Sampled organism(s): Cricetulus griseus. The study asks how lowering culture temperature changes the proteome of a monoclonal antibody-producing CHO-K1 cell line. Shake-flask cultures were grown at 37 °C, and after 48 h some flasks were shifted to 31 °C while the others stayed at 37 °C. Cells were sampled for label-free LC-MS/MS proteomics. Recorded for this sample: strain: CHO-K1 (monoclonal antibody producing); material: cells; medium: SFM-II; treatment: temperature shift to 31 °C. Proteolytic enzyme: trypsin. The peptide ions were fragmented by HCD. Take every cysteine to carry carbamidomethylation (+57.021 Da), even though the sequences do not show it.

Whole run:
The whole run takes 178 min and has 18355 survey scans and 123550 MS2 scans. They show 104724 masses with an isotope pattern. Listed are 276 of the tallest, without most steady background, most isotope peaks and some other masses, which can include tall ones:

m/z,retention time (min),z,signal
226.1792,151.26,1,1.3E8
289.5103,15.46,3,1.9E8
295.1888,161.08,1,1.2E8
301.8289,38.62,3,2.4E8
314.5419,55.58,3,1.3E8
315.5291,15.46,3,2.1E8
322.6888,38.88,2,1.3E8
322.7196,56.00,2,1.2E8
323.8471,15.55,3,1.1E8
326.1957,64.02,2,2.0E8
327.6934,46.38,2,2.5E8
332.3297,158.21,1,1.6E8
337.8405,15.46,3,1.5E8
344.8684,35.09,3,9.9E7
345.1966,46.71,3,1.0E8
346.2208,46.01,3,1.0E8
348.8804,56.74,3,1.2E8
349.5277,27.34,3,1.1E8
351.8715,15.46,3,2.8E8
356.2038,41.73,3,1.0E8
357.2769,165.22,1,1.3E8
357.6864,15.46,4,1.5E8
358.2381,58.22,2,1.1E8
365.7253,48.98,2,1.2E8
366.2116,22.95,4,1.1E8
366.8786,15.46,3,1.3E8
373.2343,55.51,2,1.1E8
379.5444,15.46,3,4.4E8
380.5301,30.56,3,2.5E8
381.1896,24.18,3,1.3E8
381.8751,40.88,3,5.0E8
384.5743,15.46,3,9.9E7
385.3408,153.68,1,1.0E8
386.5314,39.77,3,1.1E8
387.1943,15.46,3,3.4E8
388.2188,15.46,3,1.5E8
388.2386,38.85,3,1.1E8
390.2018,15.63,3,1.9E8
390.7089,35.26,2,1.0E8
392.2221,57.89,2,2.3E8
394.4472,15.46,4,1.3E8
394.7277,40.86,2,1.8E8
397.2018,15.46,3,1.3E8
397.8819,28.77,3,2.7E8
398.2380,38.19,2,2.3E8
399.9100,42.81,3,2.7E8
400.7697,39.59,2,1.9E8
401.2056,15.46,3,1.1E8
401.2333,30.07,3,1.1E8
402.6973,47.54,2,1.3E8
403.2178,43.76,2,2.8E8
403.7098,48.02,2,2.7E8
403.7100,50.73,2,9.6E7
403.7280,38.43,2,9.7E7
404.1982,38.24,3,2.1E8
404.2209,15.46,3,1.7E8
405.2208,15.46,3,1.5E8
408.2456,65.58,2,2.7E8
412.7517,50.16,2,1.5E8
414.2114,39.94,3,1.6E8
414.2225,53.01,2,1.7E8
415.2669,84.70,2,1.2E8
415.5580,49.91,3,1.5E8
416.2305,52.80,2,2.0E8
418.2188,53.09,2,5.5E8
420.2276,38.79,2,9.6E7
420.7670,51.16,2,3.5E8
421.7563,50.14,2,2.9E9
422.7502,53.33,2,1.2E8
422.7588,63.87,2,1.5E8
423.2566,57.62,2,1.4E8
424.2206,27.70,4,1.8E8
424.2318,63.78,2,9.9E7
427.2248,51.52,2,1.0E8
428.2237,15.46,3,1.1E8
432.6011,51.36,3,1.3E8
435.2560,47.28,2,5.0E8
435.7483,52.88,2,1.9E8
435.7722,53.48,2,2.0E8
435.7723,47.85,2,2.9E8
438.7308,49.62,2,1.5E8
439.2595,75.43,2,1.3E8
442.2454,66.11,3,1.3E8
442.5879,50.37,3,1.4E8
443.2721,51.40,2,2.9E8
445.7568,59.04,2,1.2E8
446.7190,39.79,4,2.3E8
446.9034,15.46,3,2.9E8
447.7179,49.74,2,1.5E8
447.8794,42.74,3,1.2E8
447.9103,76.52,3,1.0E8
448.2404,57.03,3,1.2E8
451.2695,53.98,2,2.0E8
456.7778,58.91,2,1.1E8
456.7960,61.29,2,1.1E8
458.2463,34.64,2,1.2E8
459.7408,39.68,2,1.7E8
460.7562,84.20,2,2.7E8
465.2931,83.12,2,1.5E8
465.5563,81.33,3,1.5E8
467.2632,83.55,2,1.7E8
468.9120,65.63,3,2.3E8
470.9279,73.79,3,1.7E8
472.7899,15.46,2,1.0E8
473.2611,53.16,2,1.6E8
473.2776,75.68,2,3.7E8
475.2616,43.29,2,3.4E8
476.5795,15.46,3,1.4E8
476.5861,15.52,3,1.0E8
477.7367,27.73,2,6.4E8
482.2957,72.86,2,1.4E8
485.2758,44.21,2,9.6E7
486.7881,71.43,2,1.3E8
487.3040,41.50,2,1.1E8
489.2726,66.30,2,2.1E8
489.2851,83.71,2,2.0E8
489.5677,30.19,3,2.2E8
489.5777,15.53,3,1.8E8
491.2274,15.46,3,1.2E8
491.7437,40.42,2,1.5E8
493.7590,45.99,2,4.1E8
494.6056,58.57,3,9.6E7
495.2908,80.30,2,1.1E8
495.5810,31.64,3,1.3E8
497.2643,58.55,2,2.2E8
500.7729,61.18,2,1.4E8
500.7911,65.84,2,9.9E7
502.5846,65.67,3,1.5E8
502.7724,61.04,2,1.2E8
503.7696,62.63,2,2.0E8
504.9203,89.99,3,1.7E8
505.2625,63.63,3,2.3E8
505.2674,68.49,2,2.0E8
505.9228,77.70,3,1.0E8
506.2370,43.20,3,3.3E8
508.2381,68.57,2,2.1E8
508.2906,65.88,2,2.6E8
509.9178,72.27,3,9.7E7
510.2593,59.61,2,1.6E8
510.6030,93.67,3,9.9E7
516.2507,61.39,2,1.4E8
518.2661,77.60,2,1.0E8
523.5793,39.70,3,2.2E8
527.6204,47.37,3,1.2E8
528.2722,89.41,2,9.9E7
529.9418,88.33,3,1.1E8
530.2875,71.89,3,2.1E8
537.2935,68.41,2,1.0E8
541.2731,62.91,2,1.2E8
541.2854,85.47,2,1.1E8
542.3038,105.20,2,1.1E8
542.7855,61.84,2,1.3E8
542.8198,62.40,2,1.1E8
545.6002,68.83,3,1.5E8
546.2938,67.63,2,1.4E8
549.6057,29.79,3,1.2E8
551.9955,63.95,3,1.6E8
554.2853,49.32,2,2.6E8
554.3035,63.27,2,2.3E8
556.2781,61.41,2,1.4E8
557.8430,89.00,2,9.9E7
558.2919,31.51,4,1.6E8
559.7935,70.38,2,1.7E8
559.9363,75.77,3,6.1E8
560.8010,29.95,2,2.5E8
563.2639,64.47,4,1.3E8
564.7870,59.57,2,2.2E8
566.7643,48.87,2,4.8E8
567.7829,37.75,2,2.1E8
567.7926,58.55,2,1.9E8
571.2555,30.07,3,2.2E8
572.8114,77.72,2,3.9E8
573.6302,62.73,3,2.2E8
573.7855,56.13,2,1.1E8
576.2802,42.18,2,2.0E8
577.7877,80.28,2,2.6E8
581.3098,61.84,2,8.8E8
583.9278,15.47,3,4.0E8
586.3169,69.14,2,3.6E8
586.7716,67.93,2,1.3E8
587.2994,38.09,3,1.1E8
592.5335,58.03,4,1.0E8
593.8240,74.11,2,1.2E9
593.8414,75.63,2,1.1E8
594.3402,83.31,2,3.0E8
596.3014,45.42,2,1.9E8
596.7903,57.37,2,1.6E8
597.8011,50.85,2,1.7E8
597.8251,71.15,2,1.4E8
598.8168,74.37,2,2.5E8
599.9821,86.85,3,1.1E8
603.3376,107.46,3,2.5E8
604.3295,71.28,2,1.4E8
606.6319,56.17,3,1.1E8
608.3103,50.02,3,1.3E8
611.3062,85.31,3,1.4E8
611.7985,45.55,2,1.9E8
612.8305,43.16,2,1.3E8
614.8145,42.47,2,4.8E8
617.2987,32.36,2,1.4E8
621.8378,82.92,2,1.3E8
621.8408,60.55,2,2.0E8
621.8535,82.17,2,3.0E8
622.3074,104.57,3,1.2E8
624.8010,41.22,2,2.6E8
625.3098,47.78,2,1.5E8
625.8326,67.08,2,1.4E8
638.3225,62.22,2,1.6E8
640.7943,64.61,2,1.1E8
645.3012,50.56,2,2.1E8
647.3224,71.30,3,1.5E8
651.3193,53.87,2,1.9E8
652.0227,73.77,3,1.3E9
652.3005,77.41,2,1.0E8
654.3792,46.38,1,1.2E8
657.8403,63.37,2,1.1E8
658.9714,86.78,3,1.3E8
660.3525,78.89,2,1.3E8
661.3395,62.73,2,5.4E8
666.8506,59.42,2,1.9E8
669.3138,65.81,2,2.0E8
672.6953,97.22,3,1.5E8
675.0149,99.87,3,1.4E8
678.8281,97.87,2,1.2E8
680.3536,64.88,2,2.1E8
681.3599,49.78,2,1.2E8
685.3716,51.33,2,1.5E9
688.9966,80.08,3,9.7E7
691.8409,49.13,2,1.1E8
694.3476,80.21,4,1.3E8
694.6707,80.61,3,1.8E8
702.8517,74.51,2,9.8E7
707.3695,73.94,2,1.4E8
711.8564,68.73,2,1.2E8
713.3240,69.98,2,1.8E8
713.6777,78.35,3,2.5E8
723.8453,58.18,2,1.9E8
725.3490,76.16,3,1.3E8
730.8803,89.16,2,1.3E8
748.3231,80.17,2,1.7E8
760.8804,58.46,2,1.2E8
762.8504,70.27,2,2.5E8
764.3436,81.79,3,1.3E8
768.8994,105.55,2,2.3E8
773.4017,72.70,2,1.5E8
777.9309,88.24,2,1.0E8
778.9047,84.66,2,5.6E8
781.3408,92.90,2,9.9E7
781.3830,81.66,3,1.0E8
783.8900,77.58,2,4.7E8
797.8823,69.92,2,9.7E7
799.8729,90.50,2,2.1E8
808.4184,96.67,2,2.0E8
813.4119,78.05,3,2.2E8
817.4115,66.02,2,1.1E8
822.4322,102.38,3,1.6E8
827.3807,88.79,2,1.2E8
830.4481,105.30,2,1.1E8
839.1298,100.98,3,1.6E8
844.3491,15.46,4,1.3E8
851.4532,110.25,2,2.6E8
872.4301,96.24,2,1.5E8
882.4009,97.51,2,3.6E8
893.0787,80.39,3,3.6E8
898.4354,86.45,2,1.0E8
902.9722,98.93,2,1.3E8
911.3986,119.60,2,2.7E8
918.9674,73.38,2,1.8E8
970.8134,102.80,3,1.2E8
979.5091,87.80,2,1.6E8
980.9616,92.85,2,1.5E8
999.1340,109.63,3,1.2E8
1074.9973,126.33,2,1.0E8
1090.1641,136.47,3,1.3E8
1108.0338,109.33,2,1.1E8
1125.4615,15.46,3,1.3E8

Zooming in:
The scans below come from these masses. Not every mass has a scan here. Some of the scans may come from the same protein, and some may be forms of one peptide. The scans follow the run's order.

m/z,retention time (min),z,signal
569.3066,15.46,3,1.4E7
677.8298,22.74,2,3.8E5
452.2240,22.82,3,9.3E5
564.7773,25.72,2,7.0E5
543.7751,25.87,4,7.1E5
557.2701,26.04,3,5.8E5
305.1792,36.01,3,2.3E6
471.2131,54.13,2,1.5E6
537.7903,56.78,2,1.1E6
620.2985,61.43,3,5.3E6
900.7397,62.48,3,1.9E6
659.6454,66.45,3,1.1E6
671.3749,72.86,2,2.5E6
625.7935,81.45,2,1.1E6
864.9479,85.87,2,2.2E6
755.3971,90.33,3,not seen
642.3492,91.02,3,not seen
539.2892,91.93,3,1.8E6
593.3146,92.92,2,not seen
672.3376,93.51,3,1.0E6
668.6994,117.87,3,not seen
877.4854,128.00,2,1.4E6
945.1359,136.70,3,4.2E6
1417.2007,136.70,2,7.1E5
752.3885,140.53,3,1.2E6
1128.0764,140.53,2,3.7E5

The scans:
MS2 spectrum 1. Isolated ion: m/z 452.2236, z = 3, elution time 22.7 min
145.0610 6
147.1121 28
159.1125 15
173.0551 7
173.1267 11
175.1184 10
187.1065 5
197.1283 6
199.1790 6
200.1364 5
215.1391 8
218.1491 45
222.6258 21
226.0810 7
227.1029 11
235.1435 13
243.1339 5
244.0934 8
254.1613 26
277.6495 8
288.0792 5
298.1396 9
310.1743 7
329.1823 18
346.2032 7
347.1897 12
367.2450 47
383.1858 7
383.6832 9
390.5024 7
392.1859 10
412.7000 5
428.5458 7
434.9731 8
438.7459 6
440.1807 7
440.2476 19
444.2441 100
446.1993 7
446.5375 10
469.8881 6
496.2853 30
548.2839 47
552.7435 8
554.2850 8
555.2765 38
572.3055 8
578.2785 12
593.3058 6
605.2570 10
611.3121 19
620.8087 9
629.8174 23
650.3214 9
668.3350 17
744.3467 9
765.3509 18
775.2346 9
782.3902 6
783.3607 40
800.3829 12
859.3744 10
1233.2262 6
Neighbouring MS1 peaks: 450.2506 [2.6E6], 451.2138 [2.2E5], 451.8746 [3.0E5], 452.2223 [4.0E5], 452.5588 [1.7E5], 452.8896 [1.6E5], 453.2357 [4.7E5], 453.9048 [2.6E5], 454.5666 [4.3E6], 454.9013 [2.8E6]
Likeliest peptide: RPLEDGDQPEAK
Chance of being right: 99%
Other possibilities: none found
From: Far upstream element-binding protein 1 (H671_1g1605, A0A098KXA8)
Peak identities:
ion	m/z
int DG-CO	145.0610
y1	147.1121
int DG	173.0551
b3-H2O++	175.1184
int LE-CO	215.1391
y2	218.1491
y4++	222.6258
int PE	227.1029
int LE	243.1339
int DQ	244.0934
b2	254.1613
y5-H2O++	277.6495
int DGD	288.0792
int PEA	298.1396
y3-H2O	329.1823
y3	347.1897
b3	367.2450
b7++	392.1859
y4	444.2441
b4	496.2853
y5-H2O	554.2850
y5-NH3	555.2765
y5	572.3055
b5-H2O	593.3058
b5	611.3121
b6-H2O	650.3214
b6	668.3350
y7	744.3467
b7-H2O	765.3509
b7	783.3607
y8	859.3744

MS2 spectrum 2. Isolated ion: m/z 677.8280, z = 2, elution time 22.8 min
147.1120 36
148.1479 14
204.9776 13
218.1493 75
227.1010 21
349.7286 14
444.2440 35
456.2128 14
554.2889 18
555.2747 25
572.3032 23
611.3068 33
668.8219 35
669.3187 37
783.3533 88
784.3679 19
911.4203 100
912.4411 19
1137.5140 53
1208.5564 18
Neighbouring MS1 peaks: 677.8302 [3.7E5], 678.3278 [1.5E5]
The same neutral mass as scan 1, in a different charge state and at about the same time. Shared peaks include that scan's b5, b7, y1, y2, y4 and y5.
Likeliest peptide: RPLEDGDQPEAK
Chance of being right: 90%
Other possibilities: none found
From: Far upstream element-binding protein 1 (H671_1g1605, A0A098KXA8)
Peak identities:
ion	m/z
y1	147.1120
y2	218.1493
int PE	227.1010
y4	444.2440
b8++	456.2128
y5-H2O	554.2889
y5-NH3	555.2747
y5	572.3032
b5	611.3068
p-H2O++	668.8219
p-NH3++	669.3187
b7	783.3533
b8	911.4203
b10	1137.5140
b11	1208.5564

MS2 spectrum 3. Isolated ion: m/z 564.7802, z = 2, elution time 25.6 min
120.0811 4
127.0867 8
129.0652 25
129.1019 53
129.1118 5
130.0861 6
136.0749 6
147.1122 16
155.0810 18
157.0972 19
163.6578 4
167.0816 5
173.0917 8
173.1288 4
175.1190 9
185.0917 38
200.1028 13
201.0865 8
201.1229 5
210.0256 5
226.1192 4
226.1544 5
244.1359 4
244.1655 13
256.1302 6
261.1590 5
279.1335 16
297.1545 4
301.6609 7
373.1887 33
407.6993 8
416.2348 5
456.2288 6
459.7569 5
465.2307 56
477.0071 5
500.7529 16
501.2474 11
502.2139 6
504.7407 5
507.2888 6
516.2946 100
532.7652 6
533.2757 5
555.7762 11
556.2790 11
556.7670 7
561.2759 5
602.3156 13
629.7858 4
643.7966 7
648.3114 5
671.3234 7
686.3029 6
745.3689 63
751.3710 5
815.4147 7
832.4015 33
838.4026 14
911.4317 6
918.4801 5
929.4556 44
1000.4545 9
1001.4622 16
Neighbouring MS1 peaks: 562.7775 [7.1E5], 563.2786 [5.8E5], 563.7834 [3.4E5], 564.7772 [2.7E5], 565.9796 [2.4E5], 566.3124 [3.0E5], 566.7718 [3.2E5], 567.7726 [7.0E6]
Likeliest peptide: GAAPSPSSETPK
Chance of being right: 99%
Other possibilities: none found
From: Myristoylated alanine-rich C-kinase substrate (Marcks, A0A3L7I4Q7)
Peak identities:
ion	m/z
b2	129.0652
y1-H2O	129.1019
y1-NH3	130.0861
y1	147.1122
int PS-CO	157.0972
int PS-H2O	167.0816
int PS	185.0917
b3	200.1028
y2-H2O	226.1544
y2	244.1655
int APS	256.1302
b4	297.1545
y7++	373.1887
y8-H2O++	407.6993
y9-H2O++	456.2288
y9++	465.2307
y10++	500.7529
int PSSET	502.2139
p-H2O++	555.7762
p-H2O++ iso1	556.2790
y6	648.3114
y7	745.3689
y8	832.4015
y9	929.4556

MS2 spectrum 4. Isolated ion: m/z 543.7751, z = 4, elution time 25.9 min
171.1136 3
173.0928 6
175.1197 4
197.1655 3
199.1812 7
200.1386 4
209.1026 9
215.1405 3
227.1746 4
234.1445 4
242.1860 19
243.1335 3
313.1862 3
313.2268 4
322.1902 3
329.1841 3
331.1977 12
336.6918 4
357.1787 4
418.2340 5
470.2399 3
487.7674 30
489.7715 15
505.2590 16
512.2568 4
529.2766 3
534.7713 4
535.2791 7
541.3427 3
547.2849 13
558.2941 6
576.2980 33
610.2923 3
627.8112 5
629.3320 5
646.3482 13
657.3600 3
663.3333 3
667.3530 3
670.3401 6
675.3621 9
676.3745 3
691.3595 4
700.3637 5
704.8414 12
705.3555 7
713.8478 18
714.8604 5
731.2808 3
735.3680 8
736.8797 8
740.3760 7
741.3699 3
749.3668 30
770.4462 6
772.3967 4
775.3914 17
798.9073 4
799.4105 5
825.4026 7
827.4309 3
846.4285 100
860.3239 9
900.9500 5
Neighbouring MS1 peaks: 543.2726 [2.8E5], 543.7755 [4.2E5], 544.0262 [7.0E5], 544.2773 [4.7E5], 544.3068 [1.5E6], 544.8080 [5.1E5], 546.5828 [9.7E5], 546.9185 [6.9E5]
Likeliest peptide: TAAKGEAAAERPGESAVASSPSK
Chance of being right: 99%
Other possibilities: none found
From: Myristoylated alanine-rich C-kinase substrate (Marcks, A0A3L7I4Q7)
Peak identities:
ion	m/z
b2	173.0928
y2	234.1445
y3-H2O	313.1862
y7-H2O++	329.1841
y3	331.1977
y4	418.2340
y5	505.2590
b6	558.2941
y6	576.2980
b7	629.3320
y7-H2O	657.3600
b14++	670.3401
y7	675.3621
b8	700.3637
b15-H2O++	704.8414
b15++	713.8478
y15++	736.8797
b16-H2O++	740.3760
b16++	749.3668
y16++	772.3967
b17++	798.9073
b17++ iso1	799.4105
b18-H2O++	825.4026
y19++	900.9500

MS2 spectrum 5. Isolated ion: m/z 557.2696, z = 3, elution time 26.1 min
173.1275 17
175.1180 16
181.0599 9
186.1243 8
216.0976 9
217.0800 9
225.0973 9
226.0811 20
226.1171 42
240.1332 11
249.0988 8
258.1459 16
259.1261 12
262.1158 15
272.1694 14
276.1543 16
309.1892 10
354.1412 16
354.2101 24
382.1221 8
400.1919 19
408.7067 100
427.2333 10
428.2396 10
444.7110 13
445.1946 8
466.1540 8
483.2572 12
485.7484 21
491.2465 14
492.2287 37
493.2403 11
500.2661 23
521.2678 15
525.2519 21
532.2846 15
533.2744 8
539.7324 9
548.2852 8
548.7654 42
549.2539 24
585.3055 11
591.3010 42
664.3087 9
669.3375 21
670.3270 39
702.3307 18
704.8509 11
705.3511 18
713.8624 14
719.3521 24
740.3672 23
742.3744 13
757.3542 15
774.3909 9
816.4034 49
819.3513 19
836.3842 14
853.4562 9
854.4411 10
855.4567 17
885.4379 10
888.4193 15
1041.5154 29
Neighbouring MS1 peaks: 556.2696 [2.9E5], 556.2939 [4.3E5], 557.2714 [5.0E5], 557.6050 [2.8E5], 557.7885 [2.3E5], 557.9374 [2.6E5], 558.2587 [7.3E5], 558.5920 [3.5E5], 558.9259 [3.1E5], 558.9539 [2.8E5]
Likeliest peptide: ENQEKPGAPQVSEEK
Chance of being right: 99%
Other possibilities: none found
From: Protein GPR108 (Gpr108, G3HCL7)
Peak identities:
ion	m/z
a2	216.0976
int SE	217.0800
b2-H2O	226.0811
int PQ	226.1171
y2-H2O	258.1459
y2-NH3	259.1261
y2	276.1543
b3-H2O	354.1412
int KPGA	354.2101
y7-NH3++	400.1919
y7++	408.7067
int VSEE	445.1946
int QEKP	483.2572
y4	492.2287
y10++	521.2678
y11++	585.3055
y5	591.3010
y6-NH3	702.3307
y13-H2O++	704.8509
y13-NH3++	705.3511
y13++	713.8624
y6	719.3521
y7	816.4034
b8-H2O	836.3842
y10	1041.5154

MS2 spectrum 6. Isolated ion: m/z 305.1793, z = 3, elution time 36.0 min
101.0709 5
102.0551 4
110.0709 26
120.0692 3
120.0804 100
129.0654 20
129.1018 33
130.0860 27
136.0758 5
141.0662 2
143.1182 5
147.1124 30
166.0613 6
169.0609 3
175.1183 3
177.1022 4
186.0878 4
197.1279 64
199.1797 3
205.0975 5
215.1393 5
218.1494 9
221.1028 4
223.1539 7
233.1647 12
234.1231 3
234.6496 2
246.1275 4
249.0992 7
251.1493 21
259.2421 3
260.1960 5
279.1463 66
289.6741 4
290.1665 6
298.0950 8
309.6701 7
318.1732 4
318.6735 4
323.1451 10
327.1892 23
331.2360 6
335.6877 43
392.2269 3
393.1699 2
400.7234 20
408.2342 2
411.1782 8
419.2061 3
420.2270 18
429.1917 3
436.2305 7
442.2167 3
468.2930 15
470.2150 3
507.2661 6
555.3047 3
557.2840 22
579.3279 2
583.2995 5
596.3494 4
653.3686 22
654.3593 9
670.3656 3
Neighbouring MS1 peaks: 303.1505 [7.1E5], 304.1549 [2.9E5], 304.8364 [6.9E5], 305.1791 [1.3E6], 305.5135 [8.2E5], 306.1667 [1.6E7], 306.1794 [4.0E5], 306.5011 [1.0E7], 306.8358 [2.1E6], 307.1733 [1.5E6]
Likeliest peptide: LFGQHLAK
Chance of being right: 99%
Other possibilities: none found
From: Torsin (Tor1a, G3IGZ7)
Peak identities:
ion	m/z
Imm-Q	101.0709
Imm-H	110.0709
Imm-F	120.0804
y1-H2O	129.1018
y1-NH3	130.0860
y1	147.1124
int FG-CO	177.1022
int GQ	186.0878
int FG	205.0975
y2	218.1494
int HL-CO	223.1539
a2	233.1647
y4++	234.6496
int HL	251.1493
y5-NH3++	290.1665
y6-NH3++	318.6735
int GQH	323.1451
y6++	327.1892
y3	331.2360
y7++	400.7234
int GQHL	436.2305
y4	468.2930
int FGQH	470.2150
a5	555.3047
y5-NH3	579.3279
b5	583.2995
y5	596.3494
y6	653.3686

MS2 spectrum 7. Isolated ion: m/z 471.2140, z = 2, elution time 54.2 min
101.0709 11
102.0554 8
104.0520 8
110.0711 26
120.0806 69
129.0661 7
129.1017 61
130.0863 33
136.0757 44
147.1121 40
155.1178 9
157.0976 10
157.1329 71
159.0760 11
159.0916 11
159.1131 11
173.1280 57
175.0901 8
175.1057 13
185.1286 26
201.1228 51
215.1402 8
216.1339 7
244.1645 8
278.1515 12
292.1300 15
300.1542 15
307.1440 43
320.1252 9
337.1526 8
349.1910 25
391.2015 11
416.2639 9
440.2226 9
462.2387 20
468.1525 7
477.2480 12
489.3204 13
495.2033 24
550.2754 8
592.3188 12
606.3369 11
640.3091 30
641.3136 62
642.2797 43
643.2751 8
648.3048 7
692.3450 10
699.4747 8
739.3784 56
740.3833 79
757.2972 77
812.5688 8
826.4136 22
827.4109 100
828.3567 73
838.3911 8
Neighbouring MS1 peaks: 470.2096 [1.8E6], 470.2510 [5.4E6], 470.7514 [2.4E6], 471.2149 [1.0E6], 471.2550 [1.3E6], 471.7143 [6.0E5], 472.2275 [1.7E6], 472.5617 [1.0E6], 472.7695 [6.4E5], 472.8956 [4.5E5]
Likeliest peptide: IADFGMCK
Chance of being right: 98%
Other possibilities: none found
From: protein kinase C (Prkcd, A0A9J7F2F1)
Peak identities:
ion	m/z
Imm-M	104.0520
Imm-F	120.0806
y1-H2O	129.1017
y1-NH3	130.0863
y1	147.1121
a2	157.1329
b2	185.1286
b3	300.1542
y2	307.1440
int DFG	320.1252
y4	495.2033
y6	757.2972
Apparently also in the isolation window: LSVYQAMK, 2+, precursor 470.25. Ions: b2 201.1228, y2 278.1515, y3 349.1910, y4 477.2480, y5 640.3091, y6 739.3784, y7 826.4136

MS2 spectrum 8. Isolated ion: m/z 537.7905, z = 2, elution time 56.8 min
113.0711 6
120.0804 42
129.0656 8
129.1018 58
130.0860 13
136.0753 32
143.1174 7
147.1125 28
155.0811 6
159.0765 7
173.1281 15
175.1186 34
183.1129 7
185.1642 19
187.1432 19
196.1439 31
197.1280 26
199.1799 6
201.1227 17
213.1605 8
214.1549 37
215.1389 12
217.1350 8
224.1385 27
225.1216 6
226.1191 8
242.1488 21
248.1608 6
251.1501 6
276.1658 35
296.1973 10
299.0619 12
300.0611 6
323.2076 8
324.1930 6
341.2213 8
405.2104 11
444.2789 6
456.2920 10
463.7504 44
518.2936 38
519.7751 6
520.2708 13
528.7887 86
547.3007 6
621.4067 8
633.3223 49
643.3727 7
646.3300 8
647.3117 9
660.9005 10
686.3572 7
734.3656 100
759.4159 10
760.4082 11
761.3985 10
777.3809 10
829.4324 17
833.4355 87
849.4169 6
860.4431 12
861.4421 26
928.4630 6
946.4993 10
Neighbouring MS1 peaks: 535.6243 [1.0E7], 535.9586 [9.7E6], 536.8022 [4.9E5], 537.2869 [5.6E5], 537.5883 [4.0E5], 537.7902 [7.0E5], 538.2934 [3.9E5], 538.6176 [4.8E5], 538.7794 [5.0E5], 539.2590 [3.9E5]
Likeliest peptide: QLVTDLETR
Chance of being right: 99%
Other possibilities: none found
From: Caspase-9 (I79_020089, G3I954)
Peak identities:
ion	m/z
int VT-CO	173.1281
y1	175.1186
int VT-H2O	183.1129
int LV-CO	185.1642
int VT	201.1227
int LV	213.1605
a2	214.1549
b2-H2O	224.1385
b2-NH3	225.1216
b2	242.1488
y2	276.1658
b3-H2O	323.2076
b3-NH3	324.1930
b3	341.2213
y3	405.2104
y4	518.2936
p-H2O++	528.7887
y5	633.3223
y6	734.3656
y7	833.4355

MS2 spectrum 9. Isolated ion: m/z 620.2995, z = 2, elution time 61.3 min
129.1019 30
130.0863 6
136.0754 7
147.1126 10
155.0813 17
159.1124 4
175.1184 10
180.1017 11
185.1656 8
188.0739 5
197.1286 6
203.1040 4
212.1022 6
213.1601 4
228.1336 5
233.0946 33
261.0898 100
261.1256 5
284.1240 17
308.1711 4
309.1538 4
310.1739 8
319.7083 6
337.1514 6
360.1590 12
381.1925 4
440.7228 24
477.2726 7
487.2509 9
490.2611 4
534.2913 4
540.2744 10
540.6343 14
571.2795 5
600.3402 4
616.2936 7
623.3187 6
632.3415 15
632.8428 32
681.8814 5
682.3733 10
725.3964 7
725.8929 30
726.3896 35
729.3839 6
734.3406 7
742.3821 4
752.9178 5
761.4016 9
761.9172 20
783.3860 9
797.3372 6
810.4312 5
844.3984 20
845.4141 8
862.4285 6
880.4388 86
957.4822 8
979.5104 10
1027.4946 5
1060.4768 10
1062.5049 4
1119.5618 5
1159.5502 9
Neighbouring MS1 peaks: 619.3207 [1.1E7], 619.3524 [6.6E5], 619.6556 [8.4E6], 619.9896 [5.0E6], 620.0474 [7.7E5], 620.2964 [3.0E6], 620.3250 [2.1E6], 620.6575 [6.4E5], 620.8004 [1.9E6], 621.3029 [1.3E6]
Likeliest peptide: MEVPGSVTEYK
Chance of being right: 99%
Other possibilities: none found
From: Mannose-6-phosphate isomerase (Mpi, G3I837)
Peak identities:
ion	m/z
y1-H2O	129.1019
y1-NH3	130.0863
Imm-Y	136.0754
y1	147.1126
int PG	155.0813
int VP	197.1286
a2	233.0946
b2	261.0898
y2	310.1739
b3	360.1590
y8++	440.7228
y9++	490.2611
y7	783.3860
y8-H2O	862.4285
y8	880.4388
y9	979.5104

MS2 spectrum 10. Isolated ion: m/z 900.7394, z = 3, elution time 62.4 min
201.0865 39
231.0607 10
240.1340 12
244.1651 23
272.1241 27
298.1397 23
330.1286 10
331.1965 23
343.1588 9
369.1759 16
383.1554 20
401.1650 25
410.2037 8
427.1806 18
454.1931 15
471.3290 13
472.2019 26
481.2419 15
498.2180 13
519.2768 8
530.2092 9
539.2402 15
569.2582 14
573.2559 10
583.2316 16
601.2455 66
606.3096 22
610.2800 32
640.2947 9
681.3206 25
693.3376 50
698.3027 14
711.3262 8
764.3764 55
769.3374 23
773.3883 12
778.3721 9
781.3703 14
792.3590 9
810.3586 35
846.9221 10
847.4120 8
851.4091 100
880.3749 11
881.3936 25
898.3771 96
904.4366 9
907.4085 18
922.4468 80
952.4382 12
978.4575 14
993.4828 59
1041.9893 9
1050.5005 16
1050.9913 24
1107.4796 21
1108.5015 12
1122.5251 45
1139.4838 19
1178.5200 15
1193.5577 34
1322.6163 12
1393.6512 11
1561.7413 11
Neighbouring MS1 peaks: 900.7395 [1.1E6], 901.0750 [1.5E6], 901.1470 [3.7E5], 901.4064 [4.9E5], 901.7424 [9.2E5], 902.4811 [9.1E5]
Likeliest peptide: EAAEAEPAEPGSPAAEAEAASASSTSSPK
Chance of being right: 99%
Other possibilities: none found
From: Myristoylated alanine-rich C-kinase substrate (Marcks, A0A3L7I4Q7)
Peak identities:
ion	m/z
b2	201.0865
int PAA	240.1340
y2	244.1651
b3	272.1241
int AEP	298.1397
int EAE	330.1286
y3	331.1965
int AAEA	343.1588
int AEPA	369.1759
b4-H2O	383.1554
b4	401.1650
int PGSPA	410.2037
int EAEP	427.1806
b5-H2O	454.1931
b5	472.2019
int PGSPAA	481.2419
y5	519.2768
int PAAEAE	569.2582
b6-H2O	583.2316
b6	601.2455
y6	606.3096
y7	693.3376
b7	698.3027
y8	764.3764
b8	769.3374
y17++	781.3703
y9	851.4091
b9-H2O	880.3749
b9	898.3771
y10-H2O	904.4366
y10	922.4468
y11	993.4828
y12	1122.5251
b12	1139.4838
y13	1193.5577
y14	1322.6163
y15	1393.6512
y17	1561.7413

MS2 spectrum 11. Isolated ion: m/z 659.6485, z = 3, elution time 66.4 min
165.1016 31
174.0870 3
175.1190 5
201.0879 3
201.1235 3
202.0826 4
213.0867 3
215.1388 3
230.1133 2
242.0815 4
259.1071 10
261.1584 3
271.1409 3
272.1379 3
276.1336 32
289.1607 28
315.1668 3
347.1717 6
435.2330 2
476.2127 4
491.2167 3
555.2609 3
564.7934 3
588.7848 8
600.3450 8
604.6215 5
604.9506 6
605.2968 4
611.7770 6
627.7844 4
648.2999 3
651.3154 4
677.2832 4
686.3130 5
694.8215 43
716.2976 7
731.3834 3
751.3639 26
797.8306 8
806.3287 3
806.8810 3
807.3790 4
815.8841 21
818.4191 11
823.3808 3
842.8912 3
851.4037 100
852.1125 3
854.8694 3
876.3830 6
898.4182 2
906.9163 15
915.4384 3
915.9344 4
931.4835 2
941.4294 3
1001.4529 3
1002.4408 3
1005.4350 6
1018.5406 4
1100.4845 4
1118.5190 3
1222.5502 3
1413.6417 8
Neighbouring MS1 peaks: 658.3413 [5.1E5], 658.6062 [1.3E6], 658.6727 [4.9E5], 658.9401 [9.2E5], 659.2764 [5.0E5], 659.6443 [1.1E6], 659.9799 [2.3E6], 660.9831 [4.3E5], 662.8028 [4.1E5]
Likeliest peptide: FQAEIPDRLTEGESDNR
Chance of being right: 99%
Other possibilities: none found
From: Metastasis-associated gene family, member 2 (Mta2, A0A061I8L9)
Peak identities:
ion	m/z
y1	175.1190
int AE	201.0879
int PD	213.0867
int LT	215.1388
b2-NH3	259.1071
y2-NH3	272.1379
b2	276.1336
y2	289.1607
b3	347.1717
b4	476.2127
y4	491.2167
y10++	588.7848
y6	677.2832
y12-NH3++	686.3130
y12++	694.8215
y13++	751.3639
y7	806.3287
y14-H2O++	806.8810
y14-NH3++	807.3790
y14++	815.8841
y15-NH3++	842.8912
y15++	851.4037
y16-NH3++	906.9163
y16++	915.4384
y16++ iso1	915.9344
y9-H2O	1002.4408

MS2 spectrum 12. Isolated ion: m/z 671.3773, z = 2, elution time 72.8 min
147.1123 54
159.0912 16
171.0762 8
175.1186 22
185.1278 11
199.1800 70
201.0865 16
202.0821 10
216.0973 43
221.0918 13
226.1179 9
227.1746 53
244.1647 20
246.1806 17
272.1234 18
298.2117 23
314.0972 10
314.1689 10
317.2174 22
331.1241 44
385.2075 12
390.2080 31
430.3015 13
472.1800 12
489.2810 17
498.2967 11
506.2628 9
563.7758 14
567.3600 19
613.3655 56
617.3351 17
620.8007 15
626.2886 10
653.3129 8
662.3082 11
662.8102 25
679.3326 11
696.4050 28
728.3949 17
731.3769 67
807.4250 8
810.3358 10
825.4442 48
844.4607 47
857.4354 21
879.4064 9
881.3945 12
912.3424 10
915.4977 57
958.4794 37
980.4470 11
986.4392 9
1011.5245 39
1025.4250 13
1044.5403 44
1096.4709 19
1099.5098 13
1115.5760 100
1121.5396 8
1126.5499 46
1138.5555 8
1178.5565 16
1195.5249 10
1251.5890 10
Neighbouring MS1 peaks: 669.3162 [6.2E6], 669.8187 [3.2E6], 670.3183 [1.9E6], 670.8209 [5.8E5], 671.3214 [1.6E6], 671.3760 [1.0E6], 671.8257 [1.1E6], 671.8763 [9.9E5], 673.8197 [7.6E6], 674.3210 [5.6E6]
Likeliest peptide: LLAEALNQVSQR
Chance of being right: 99%
Other possibilities: none found
From: protein kinase C (Prkcd, A0A9J7F2F1)
Peak identities:
ion	m/z
y1	175.1186
a2	199.1800
b2	227.1746
int AEA	272.1234
b3	298.2117
int LAE	314.1689
int LAEA	385.2075
y3	390.2080
y4	489.2810
y5	617.3351
y6	731.3769
y7	844.4607
y8	915.4977
y9	1044.5403
y10	1115.5760
Apparently also in the isolation window: YGYTEDPLEVR, 2+, precursor 671.32. Ions: b2 221.0918, y5 613.3655, y6 728.3949, y7 857.4354, y8 958.4794, y9 1121.5396

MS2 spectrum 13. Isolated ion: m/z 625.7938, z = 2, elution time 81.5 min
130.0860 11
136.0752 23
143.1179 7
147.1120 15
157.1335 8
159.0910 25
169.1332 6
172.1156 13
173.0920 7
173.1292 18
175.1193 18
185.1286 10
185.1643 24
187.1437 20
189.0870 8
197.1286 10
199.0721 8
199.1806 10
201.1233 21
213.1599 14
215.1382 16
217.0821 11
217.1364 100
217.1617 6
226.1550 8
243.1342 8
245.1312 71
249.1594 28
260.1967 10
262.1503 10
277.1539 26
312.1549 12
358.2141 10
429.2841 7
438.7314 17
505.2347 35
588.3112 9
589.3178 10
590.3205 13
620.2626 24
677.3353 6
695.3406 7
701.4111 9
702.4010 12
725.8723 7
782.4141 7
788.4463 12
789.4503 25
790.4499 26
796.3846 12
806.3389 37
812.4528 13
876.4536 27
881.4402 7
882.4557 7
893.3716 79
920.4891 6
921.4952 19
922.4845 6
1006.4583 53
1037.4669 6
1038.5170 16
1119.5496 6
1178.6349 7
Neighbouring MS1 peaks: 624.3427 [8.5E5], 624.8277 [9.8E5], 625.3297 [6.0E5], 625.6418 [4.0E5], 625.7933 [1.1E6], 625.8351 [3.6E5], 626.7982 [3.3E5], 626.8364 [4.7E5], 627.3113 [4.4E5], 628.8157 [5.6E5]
Likeliest peptide: MLLSWDGGESR
Chance of being right: 99%
Other possibilities: none found
From: Protein FAM91A1 isoform X7 (LOC103158860, A0A9J7GJ86)
Peak identities:
ion	m/z
Imm-W	159.0910
int LS-CO	173.1292
y1	175.1193
int ES-CO	189.0870
int ES-H2O	199.0721
int LS	201.1233
int ES	217.0821
a2	217.1364
b2	245.1312
y2	262.1503
b3	358.2141
y5	505.2347
y6	620.2626
y7	806.3389
y8	893.3716
y9	1006.4583
y10	1119.5496

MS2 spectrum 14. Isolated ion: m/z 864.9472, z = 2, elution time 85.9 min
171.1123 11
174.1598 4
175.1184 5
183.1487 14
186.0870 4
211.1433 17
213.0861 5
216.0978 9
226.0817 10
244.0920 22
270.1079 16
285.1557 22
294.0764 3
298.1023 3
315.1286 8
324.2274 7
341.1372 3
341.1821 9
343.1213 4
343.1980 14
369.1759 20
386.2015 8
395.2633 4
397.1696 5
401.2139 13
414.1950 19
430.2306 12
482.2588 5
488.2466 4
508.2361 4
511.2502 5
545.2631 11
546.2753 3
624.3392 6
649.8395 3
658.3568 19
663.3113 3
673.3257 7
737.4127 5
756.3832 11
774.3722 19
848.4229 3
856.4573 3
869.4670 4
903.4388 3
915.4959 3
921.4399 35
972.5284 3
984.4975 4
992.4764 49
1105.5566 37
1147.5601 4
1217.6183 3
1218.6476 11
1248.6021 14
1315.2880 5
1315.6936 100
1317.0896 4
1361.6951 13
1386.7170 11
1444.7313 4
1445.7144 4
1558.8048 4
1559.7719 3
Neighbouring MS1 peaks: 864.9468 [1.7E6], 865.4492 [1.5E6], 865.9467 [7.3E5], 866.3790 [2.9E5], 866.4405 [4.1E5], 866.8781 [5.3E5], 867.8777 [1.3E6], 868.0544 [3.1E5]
Likeliest peptide: VANEPILAFTQGSPER
Chance of being right: 99%
Other possibilities: none found
From: Multifunctional fusion protein (A0A8C2MZM0)
Peak identities:
ion	m/z
b2	171.1123
y1	175.1184
int PI-CO	183.1487
int AN	186.0870
int PI	211.1433
int NE-CO	216.0978
int NE-H2O	226.0817
int NE	244.0920
b3	285.1557
int ANE	315.1286
int PIL	324.2274
a4	386.2015
int PILA	395.2633
b4-NH3	397.1696
y3	401.2139
b4	414.1950
y4	488.2466
b5	511.2502
y5	545.2631
b6	624.3392
y12-NH3++	649.8395
y12++	658.3568
y6	673.3257
b7	737.4127
y7	774.3722
y8-H2O	903.4388
y8	921.4399
y9	992.4764
y10	1105.5566
y11	1218.6476
y12	1315.6936
y13	1444.7313
y14	1558.8048
Apparently also in the isolation window: DPGVITYDLPTQPGEK, 2+, precursor 865.44. Ions: b2 213.0861, b3 270.1079, b4 369.1759, y4 430.2306, b5 482.2588, y7 756.3832, y8 869.4670, y9 984.4975, y10 1147.5601, y11 1248.6021, y12 1361.6951

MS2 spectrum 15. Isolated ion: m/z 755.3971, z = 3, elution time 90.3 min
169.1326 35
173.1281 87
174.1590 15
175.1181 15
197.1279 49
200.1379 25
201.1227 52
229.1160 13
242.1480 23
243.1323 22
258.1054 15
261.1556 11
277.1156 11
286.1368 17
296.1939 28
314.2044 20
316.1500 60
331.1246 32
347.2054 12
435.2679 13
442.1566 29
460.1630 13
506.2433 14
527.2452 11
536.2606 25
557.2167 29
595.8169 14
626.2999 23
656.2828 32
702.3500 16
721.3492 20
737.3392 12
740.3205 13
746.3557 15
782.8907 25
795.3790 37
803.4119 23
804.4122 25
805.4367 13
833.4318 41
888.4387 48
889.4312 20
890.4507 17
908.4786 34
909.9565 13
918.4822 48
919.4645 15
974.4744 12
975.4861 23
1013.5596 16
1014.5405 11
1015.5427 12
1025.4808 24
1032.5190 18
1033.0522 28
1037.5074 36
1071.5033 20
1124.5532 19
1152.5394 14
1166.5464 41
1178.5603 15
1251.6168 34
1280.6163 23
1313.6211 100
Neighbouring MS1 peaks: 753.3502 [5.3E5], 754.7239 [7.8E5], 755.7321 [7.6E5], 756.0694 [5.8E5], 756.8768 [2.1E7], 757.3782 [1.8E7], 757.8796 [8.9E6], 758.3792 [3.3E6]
Likeliest peptide: TVDLGLTGNLGVVHPSLGDSANK
Chance of being right: 90%
Other possibilities: none found
From: Complex I assembly factor ACAD9, mitochondrial (Acad9, A0A061IML4)
Peak identities:
ion	m/z
a2	173.1281
b2	201.1227
y2	261.1556
int DLG	286.1368
b3	316.1500
int GDSA	331.1246
y17++	833.4318
y9	888.4387
y19-NH3++	909.9565
y19++	918.4822
y10	1025.4808
y21++	1032.5190
y11	1124.5532

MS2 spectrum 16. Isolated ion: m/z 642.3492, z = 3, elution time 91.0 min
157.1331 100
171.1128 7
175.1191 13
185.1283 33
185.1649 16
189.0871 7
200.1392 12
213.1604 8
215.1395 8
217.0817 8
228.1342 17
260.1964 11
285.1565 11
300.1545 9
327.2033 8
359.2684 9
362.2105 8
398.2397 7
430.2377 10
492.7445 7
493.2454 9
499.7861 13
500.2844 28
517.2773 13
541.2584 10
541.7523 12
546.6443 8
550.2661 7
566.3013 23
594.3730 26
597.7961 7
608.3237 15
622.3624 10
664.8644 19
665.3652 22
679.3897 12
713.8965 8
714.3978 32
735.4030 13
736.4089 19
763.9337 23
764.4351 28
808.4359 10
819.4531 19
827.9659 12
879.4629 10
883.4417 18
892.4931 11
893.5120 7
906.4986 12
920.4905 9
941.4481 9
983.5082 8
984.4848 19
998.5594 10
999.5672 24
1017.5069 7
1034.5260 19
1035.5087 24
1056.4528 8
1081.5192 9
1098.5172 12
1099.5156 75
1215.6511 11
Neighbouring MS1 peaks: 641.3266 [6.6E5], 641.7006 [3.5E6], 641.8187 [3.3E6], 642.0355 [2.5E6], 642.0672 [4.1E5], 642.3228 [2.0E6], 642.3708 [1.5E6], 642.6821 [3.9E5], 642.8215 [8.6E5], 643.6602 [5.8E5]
Likeliest peptide: RPLVQPGSGPGAELPFFR
Chance of being right: 90%
Other possibilities: none found
From: procollagen-proline 3-dioxygenase (P3h2, A0A8C2MV81)
Peak identities:
ion	m/z
y1	175.1191
y9++	517.2773
y4	566.3013
b5	594.3730
y5	679.3897
y6	808.4359
y7	879.4629
b9	892.4931

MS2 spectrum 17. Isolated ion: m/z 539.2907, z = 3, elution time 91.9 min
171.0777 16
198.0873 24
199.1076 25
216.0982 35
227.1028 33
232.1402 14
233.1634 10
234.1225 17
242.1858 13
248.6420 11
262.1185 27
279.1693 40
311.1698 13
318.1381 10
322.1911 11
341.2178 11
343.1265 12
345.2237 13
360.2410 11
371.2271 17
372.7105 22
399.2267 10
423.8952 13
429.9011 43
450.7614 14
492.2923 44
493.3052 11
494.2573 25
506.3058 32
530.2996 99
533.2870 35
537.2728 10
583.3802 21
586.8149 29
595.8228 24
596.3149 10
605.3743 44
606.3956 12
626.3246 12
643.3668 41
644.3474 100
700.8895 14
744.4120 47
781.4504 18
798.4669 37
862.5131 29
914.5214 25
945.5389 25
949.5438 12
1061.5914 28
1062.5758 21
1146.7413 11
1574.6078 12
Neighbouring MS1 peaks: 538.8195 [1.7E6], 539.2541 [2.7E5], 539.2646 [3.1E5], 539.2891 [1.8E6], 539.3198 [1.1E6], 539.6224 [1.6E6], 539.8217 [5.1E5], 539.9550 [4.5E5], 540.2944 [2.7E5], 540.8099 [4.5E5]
Likeliest peptide: QSLPEFGITHFIAR
Chance of being right: 99%
Other possibilities: none found
From: Fermitin family homolog 2 isoform X2 (Fermt2, A0A8C2QEF2)
Peak identities:
ion	m/z
b2-H2O	198.0873
b2	216.0982
b3-H2O	311.1698
y5++	322.1911
y6++	372.7105
y11+++	429.9011
y4	506.3058
p-H2O+++	533.2870
b5-H2O	537.2728
y10-H2O++	586.8149
y10++	595.8228
y5	643.3668
y11++	644.3474
y12++	700.8895
y6	744.4120
y8	914.5214
y9	1061.5914

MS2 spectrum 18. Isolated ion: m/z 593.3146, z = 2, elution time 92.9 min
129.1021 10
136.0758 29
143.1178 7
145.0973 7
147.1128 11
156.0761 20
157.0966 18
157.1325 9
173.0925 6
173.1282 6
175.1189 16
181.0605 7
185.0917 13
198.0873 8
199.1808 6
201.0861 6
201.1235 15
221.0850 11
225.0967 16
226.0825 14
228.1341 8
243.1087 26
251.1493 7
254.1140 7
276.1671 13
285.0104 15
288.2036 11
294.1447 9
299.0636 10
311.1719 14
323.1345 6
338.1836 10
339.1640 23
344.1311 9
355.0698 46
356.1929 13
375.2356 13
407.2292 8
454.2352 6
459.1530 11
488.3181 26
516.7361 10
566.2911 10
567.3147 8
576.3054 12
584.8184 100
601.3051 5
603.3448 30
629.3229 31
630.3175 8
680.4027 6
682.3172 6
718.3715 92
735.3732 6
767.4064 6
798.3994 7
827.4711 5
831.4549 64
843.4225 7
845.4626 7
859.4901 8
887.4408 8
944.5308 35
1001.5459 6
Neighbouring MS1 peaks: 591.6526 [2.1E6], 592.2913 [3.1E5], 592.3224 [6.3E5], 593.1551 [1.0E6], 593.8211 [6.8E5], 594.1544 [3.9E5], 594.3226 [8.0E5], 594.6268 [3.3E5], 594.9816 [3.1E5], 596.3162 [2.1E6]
Likeliest peptide: SPSSFLLANLH
Chance of being right: 90%
Other possibilities: none found
From: Protein FAM91A1 isoform X7 (LOC103158860, A0A9J7GJ86)
Peak identities:
ion	m/z
y1	156.0761
a2	157.0966
b2	185.0917
y2-H2O	251.1493
b3-H2O	254.1140
y4	454.2352
y5	567.3147
b6-H2O	601.3051
y6	680.4027
y7	827.4711
y9	1001.5459

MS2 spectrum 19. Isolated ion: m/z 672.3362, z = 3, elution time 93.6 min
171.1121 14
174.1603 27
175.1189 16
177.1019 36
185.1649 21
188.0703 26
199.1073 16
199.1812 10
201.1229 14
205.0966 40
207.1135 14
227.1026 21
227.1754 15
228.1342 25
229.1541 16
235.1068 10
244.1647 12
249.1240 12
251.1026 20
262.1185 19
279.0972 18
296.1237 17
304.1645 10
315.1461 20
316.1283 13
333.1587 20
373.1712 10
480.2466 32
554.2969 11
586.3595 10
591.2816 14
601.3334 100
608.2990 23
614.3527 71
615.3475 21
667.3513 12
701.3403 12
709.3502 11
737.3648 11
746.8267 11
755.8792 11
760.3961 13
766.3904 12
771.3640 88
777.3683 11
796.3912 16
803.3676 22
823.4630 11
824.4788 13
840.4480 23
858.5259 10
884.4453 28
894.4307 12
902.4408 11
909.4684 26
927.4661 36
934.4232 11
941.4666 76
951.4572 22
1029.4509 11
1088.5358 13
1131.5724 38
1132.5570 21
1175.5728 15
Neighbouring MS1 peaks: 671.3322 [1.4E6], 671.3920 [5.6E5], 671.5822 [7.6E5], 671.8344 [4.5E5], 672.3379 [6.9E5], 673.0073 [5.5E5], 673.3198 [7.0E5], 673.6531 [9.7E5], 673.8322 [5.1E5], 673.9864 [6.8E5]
Likeliest peptide: KLDSGLPESFGIYQGFEK
Chance of being right: 90%
Other possibilities: none found
From: protein kinase C (Prkcd, A0A9J7F2F1)
Peak identities:
ion	m/z
int LDSG	373.1712
y4	480.2466
y5-NH3	591.2816
y5	608.2990
b6	614.3527
y12++	701.3403
y6	771.3640
b8	840.4480
y7	884.4453
b9-H2O	909.4684
b9	927.4661
y8	941.4666
y9	1088.5358
b11	1131.5724
y10	1175.5728

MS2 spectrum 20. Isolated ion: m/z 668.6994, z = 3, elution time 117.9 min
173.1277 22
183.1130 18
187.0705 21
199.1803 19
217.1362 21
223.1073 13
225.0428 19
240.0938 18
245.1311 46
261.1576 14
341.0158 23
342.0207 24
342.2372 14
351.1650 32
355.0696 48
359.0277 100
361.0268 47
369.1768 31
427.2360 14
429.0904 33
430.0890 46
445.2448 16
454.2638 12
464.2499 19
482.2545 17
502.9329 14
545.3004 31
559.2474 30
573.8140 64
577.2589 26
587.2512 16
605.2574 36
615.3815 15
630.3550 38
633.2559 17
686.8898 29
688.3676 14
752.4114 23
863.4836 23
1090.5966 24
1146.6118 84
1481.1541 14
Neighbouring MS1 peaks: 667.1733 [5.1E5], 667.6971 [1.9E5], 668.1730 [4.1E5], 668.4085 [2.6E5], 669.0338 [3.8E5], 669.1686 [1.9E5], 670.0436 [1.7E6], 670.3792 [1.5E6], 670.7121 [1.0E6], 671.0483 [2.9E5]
Likeliest peptide: EGLSLMLIGPEDVINFKK at M+1
Chance of being right: 90%
Other possibilities: none found
From: ATP-dependent RNA helicase (Ddx24, A0A8C2LMX8)
Peak identities:
ion	m/z
b2	187.0705
b4-H2O	369.1768
int LSLM	445.2448
b5-H2O	482.2545
y9++	545.3004
y10++	573.8140
y11++	630.3550
y12++	686.8898
y13++	752.4114
y7	863.4836
y10	1146.6118

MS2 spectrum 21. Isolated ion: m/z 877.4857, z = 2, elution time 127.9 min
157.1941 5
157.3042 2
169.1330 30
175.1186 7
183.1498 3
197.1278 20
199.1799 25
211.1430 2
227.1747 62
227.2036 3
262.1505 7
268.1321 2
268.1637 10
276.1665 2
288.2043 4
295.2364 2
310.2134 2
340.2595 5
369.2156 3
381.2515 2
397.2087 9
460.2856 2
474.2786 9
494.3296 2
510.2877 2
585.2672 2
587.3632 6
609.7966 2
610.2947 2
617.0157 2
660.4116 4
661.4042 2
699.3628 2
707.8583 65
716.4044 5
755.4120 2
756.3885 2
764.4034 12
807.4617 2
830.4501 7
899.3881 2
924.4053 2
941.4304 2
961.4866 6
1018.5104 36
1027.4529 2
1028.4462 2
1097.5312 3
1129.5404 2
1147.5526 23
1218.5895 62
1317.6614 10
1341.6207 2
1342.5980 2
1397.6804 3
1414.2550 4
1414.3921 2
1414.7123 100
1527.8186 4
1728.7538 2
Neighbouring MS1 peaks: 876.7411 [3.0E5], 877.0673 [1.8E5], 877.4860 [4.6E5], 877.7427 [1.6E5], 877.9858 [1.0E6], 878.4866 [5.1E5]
Likeliest peptide: LLIPVAEGMNEIWLR
Chance of being right: 99%
Other possibilities: none found
From: Fermitin family homolog 2 isoform X2 (Fermt2, A0A8C2QEF2)
Peak identities:
ion	m/z
int PV-CO	169.1330
y1	175.1186
int IP-CO	183.1498
int PV	197.1278
a2	199.1799
int IP	211.1430
b2	227.1747
int PVA	268.1637
y2	288.2043
int IPV	310.2134
b3	340.2595
int IPVA	381.2515
int PVAE	397.2087
y3	474.2786
int PVAEGM	585.2672
y4	587.3632
y10++	609.7966
y10++ iso1	610.2947
y12++	707.8583
y5	716.4044
y13++	764.4034
y6	830.4501
y7	961.4866
y8	1018.5104
y9-H2O	1129.5404
y9	1147.5526
y10	1218.5895
y11	1317.6614
y12-NH3	1397.6804
y12	1414.7123

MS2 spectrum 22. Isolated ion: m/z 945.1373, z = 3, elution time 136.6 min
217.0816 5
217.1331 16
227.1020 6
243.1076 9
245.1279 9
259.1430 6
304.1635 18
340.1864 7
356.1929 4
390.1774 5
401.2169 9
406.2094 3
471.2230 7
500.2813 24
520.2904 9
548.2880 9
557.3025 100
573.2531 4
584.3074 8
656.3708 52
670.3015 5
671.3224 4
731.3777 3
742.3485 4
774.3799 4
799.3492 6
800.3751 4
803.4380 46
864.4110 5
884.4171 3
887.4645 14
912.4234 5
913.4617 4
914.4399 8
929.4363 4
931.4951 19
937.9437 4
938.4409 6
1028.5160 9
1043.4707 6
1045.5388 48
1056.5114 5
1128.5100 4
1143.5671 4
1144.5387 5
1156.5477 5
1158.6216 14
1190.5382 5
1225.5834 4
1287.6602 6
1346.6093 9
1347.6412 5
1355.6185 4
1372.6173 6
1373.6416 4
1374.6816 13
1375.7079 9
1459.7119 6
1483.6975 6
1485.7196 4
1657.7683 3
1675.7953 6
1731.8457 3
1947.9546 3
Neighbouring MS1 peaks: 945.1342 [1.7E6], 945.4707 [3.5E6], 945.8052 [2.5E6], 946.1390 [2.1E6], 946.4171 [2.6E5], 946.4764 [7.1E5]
Likeliest peptide: GVFPFPEISQDELSEINQFVGPVER
Chance of being right: 99%
Other possibilities: none found
From: Complex I assembly factor ACAD9, mitochondrial (Acad9, A0A061IML4)
Peak identities:
ion	m/z
int SE	217.0816
int FP-CO	217.1331
int PE	227.1020
int NQ	243.1076
int FP	245.1279
b3	304.1635
int PEI	340.1864
int INQ	356.1929
int NQF	390.1774
b4	401.2169
int PFPE	471.2230
y4	500.2813
a5	520.2904
b5	548.2880
y5	557.3025
int PFPEI	584.3074
y6	656.3708
int PEISQD	670.3015
b7	774.3799
y7	803.4380
b8	887.4645
y8	931.4951
y9-NH3	1028.5160
y9	1045.5388
y20++	1143.5671
y10	1158.6216
y11	1287.6602
b12	1346.6093
y12	1374.6816
b13	1459.7119
b15-H2O	1657.7683
b15	1675.7953
y15	1731.8457

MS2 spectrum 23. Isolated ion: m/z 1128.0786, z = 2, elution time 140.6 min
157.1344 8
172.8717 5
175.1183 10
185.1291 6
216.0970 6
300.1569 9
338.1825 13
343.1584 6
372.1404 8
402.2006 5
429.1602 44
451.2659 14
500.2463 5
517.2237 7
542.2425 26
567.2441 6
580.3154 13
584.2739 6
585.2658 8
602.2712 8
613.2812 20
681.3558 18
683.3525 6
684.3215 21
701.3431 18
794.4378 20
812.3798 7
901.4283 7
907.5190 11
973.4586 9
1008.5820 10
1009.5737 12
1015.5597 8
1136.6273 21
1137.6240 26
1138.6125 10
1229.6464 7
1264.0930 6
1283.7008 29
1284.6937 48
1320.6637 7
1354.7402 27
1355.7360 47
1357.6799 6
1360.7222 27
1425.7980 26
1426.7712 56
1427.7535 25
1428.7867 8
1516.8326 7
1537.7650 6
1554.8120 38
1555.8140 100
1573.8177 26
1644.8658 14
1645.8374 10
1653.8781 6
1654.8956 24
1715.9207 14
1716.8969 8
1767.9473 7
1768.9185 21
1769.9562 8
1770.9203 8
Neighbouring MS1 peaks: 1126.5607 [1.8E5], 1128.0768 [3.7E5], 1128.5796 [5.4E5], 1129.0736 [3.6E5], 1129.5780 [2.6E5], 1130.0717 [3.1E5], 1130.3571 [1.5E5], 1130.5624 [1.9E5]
Likeliest peptide: ALDSTNVEAAFQTILTEIYR
Chance of being right: 99%
Other possibilities: none found
From: small monomeric GTPase (Rab11a, G3I0B0)
Peak identities:
ion	m/z
a2	157.1344
y1	175.1183
b2	185.1291
b3	300.1569
y2	338.1825
int NVE	343.1584
int STNV	402.2006
y3	451.2659
y4	580.3154
b6-H2O	584.2739
b6	602.2712
y5	681.3558
b7-NH3	684.3215
b7	701.3431
y6	794.4378
b8-H2O	812.3798
b9	901.4283
y7	907.5190
y8	1008.5820
y9	1136.6273
y9 iso1	1137.6240
y10	1283.7008
y11	1354.7402
y12	1425.7980
y13-NH3	1537.7650
y13	1554.8120
y14	1653.8781
y15	1767.9473

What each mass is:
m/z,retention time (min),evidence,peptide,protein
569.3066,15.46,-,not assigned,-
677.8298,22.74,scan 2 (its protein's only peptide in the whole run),RPLEDGDQPEAK,Far upstream element-binding protein 1 (A0A098KXA8) (rests on one peptide)
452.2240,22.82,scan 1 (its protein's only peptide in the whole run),RPLEDGDQPEAK,Far upstream element-binding protein 1 (A0A098KXA8) (rests on one peptide)
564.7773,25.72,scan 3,GAAPSPSSETPK,Marcks
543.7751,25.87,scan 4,TAAKGEAAAERPGESAVASSPSK,Marcks
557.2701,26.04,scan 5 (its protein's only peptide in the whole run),ENQEKPGAPQVSEEK,Gpr108 (rests on one peptide)
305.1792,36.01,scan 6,LFGQHLAK,Tor1a
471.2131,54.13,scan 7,IADFGMCK,Prkcd
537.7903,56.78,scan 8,QLVTDLETR,Caspase-9 (G3I954)
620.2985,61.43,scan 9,MEVPGSVTEYK,Mpi
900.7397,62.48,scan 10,EAAEAEPAEPGSPAAEAEAASASSTSSPK,Marcks
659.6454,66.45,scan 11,FQAEIPDRLTEGESDNR,Mta2
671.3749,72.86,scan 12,LLAEALNQVSQR,Prkcd
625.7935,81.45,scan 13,MLLSWDGGESR,Protein FAM91A1 isoform X7 (A0A9J7GJ86)
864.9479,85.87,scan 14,VANEPILAFTQGSPER,Multifunctional fusion protein (A0A8C2MZM0)
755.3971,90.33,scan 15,TVDLGLTGNLGVVHPSLGDSANK,Acad9
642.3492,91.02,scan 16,RPLVQPGSGPGAELPFFR,P3h2
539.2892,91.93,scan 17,QSLPEFGITHFIAR,Fermt2
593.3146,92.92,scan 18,SPSSFLLANLH,Protein FAM91A1 isoform X7 (A0A9J7GJ86)
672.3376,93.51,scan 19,KLDSGLPESFGIYQGFEK,Prkcd
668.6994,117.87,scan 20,EGLSLMLIGPEDVINFKK at M+1,Ddx24
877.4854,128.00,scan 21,LLIPVAEGMNEIWLR,Fermt2
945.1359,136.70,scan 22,GVFPFPEISQDELSEINQFVGPVER,Acad9
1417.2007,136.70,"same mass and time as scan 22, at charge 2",GVFPFPEISQDELSEINQFVGPVER,Acad9
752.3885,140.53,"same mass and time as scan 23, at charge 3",ALDSTNVEAAFQTILTEIYR,Rab11a
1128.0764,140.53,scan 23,ALDSTNVEAAFQTILTEIYR,Rab11a

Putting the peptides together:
- Scans 3, 4 and 10: 3 peptides of Myristoylated alanine-rich C-kinase substrate (Marcks, A0A3L7I4Q7). These scans cover residues 8-30, 104-132 and 136-147 of its 320 residues.
- Scans 7, 12 and 19: 3 peptides of protein kinase C (Prkcd, A0A9J7F2F1). These scans cover residues 286-297, 301-318 and 515-522 of its 702 residues.
- Scans 13 and 18: 2 peptides of Protein FAM91A1 isoform X7 (LOC103158860, A0A9J7GJ86). These scans cover residues 329-339 and 826-836 of its 838 residues.
- Scans 15 and 22: 2 peptides of Complex I assembly factor ACAD9, mitochondrial (Acad9, A0A061IML4). These scans cover residues 59-83 and 485-507 of its 628 residues.
- Scans 17 and 21: 2 peptides of Fermitin family homolog 2 isoform X2 (Fermt2, A0A8C2QEF2). These scans cover residues 454-468 and 574-587 of its 691 residues.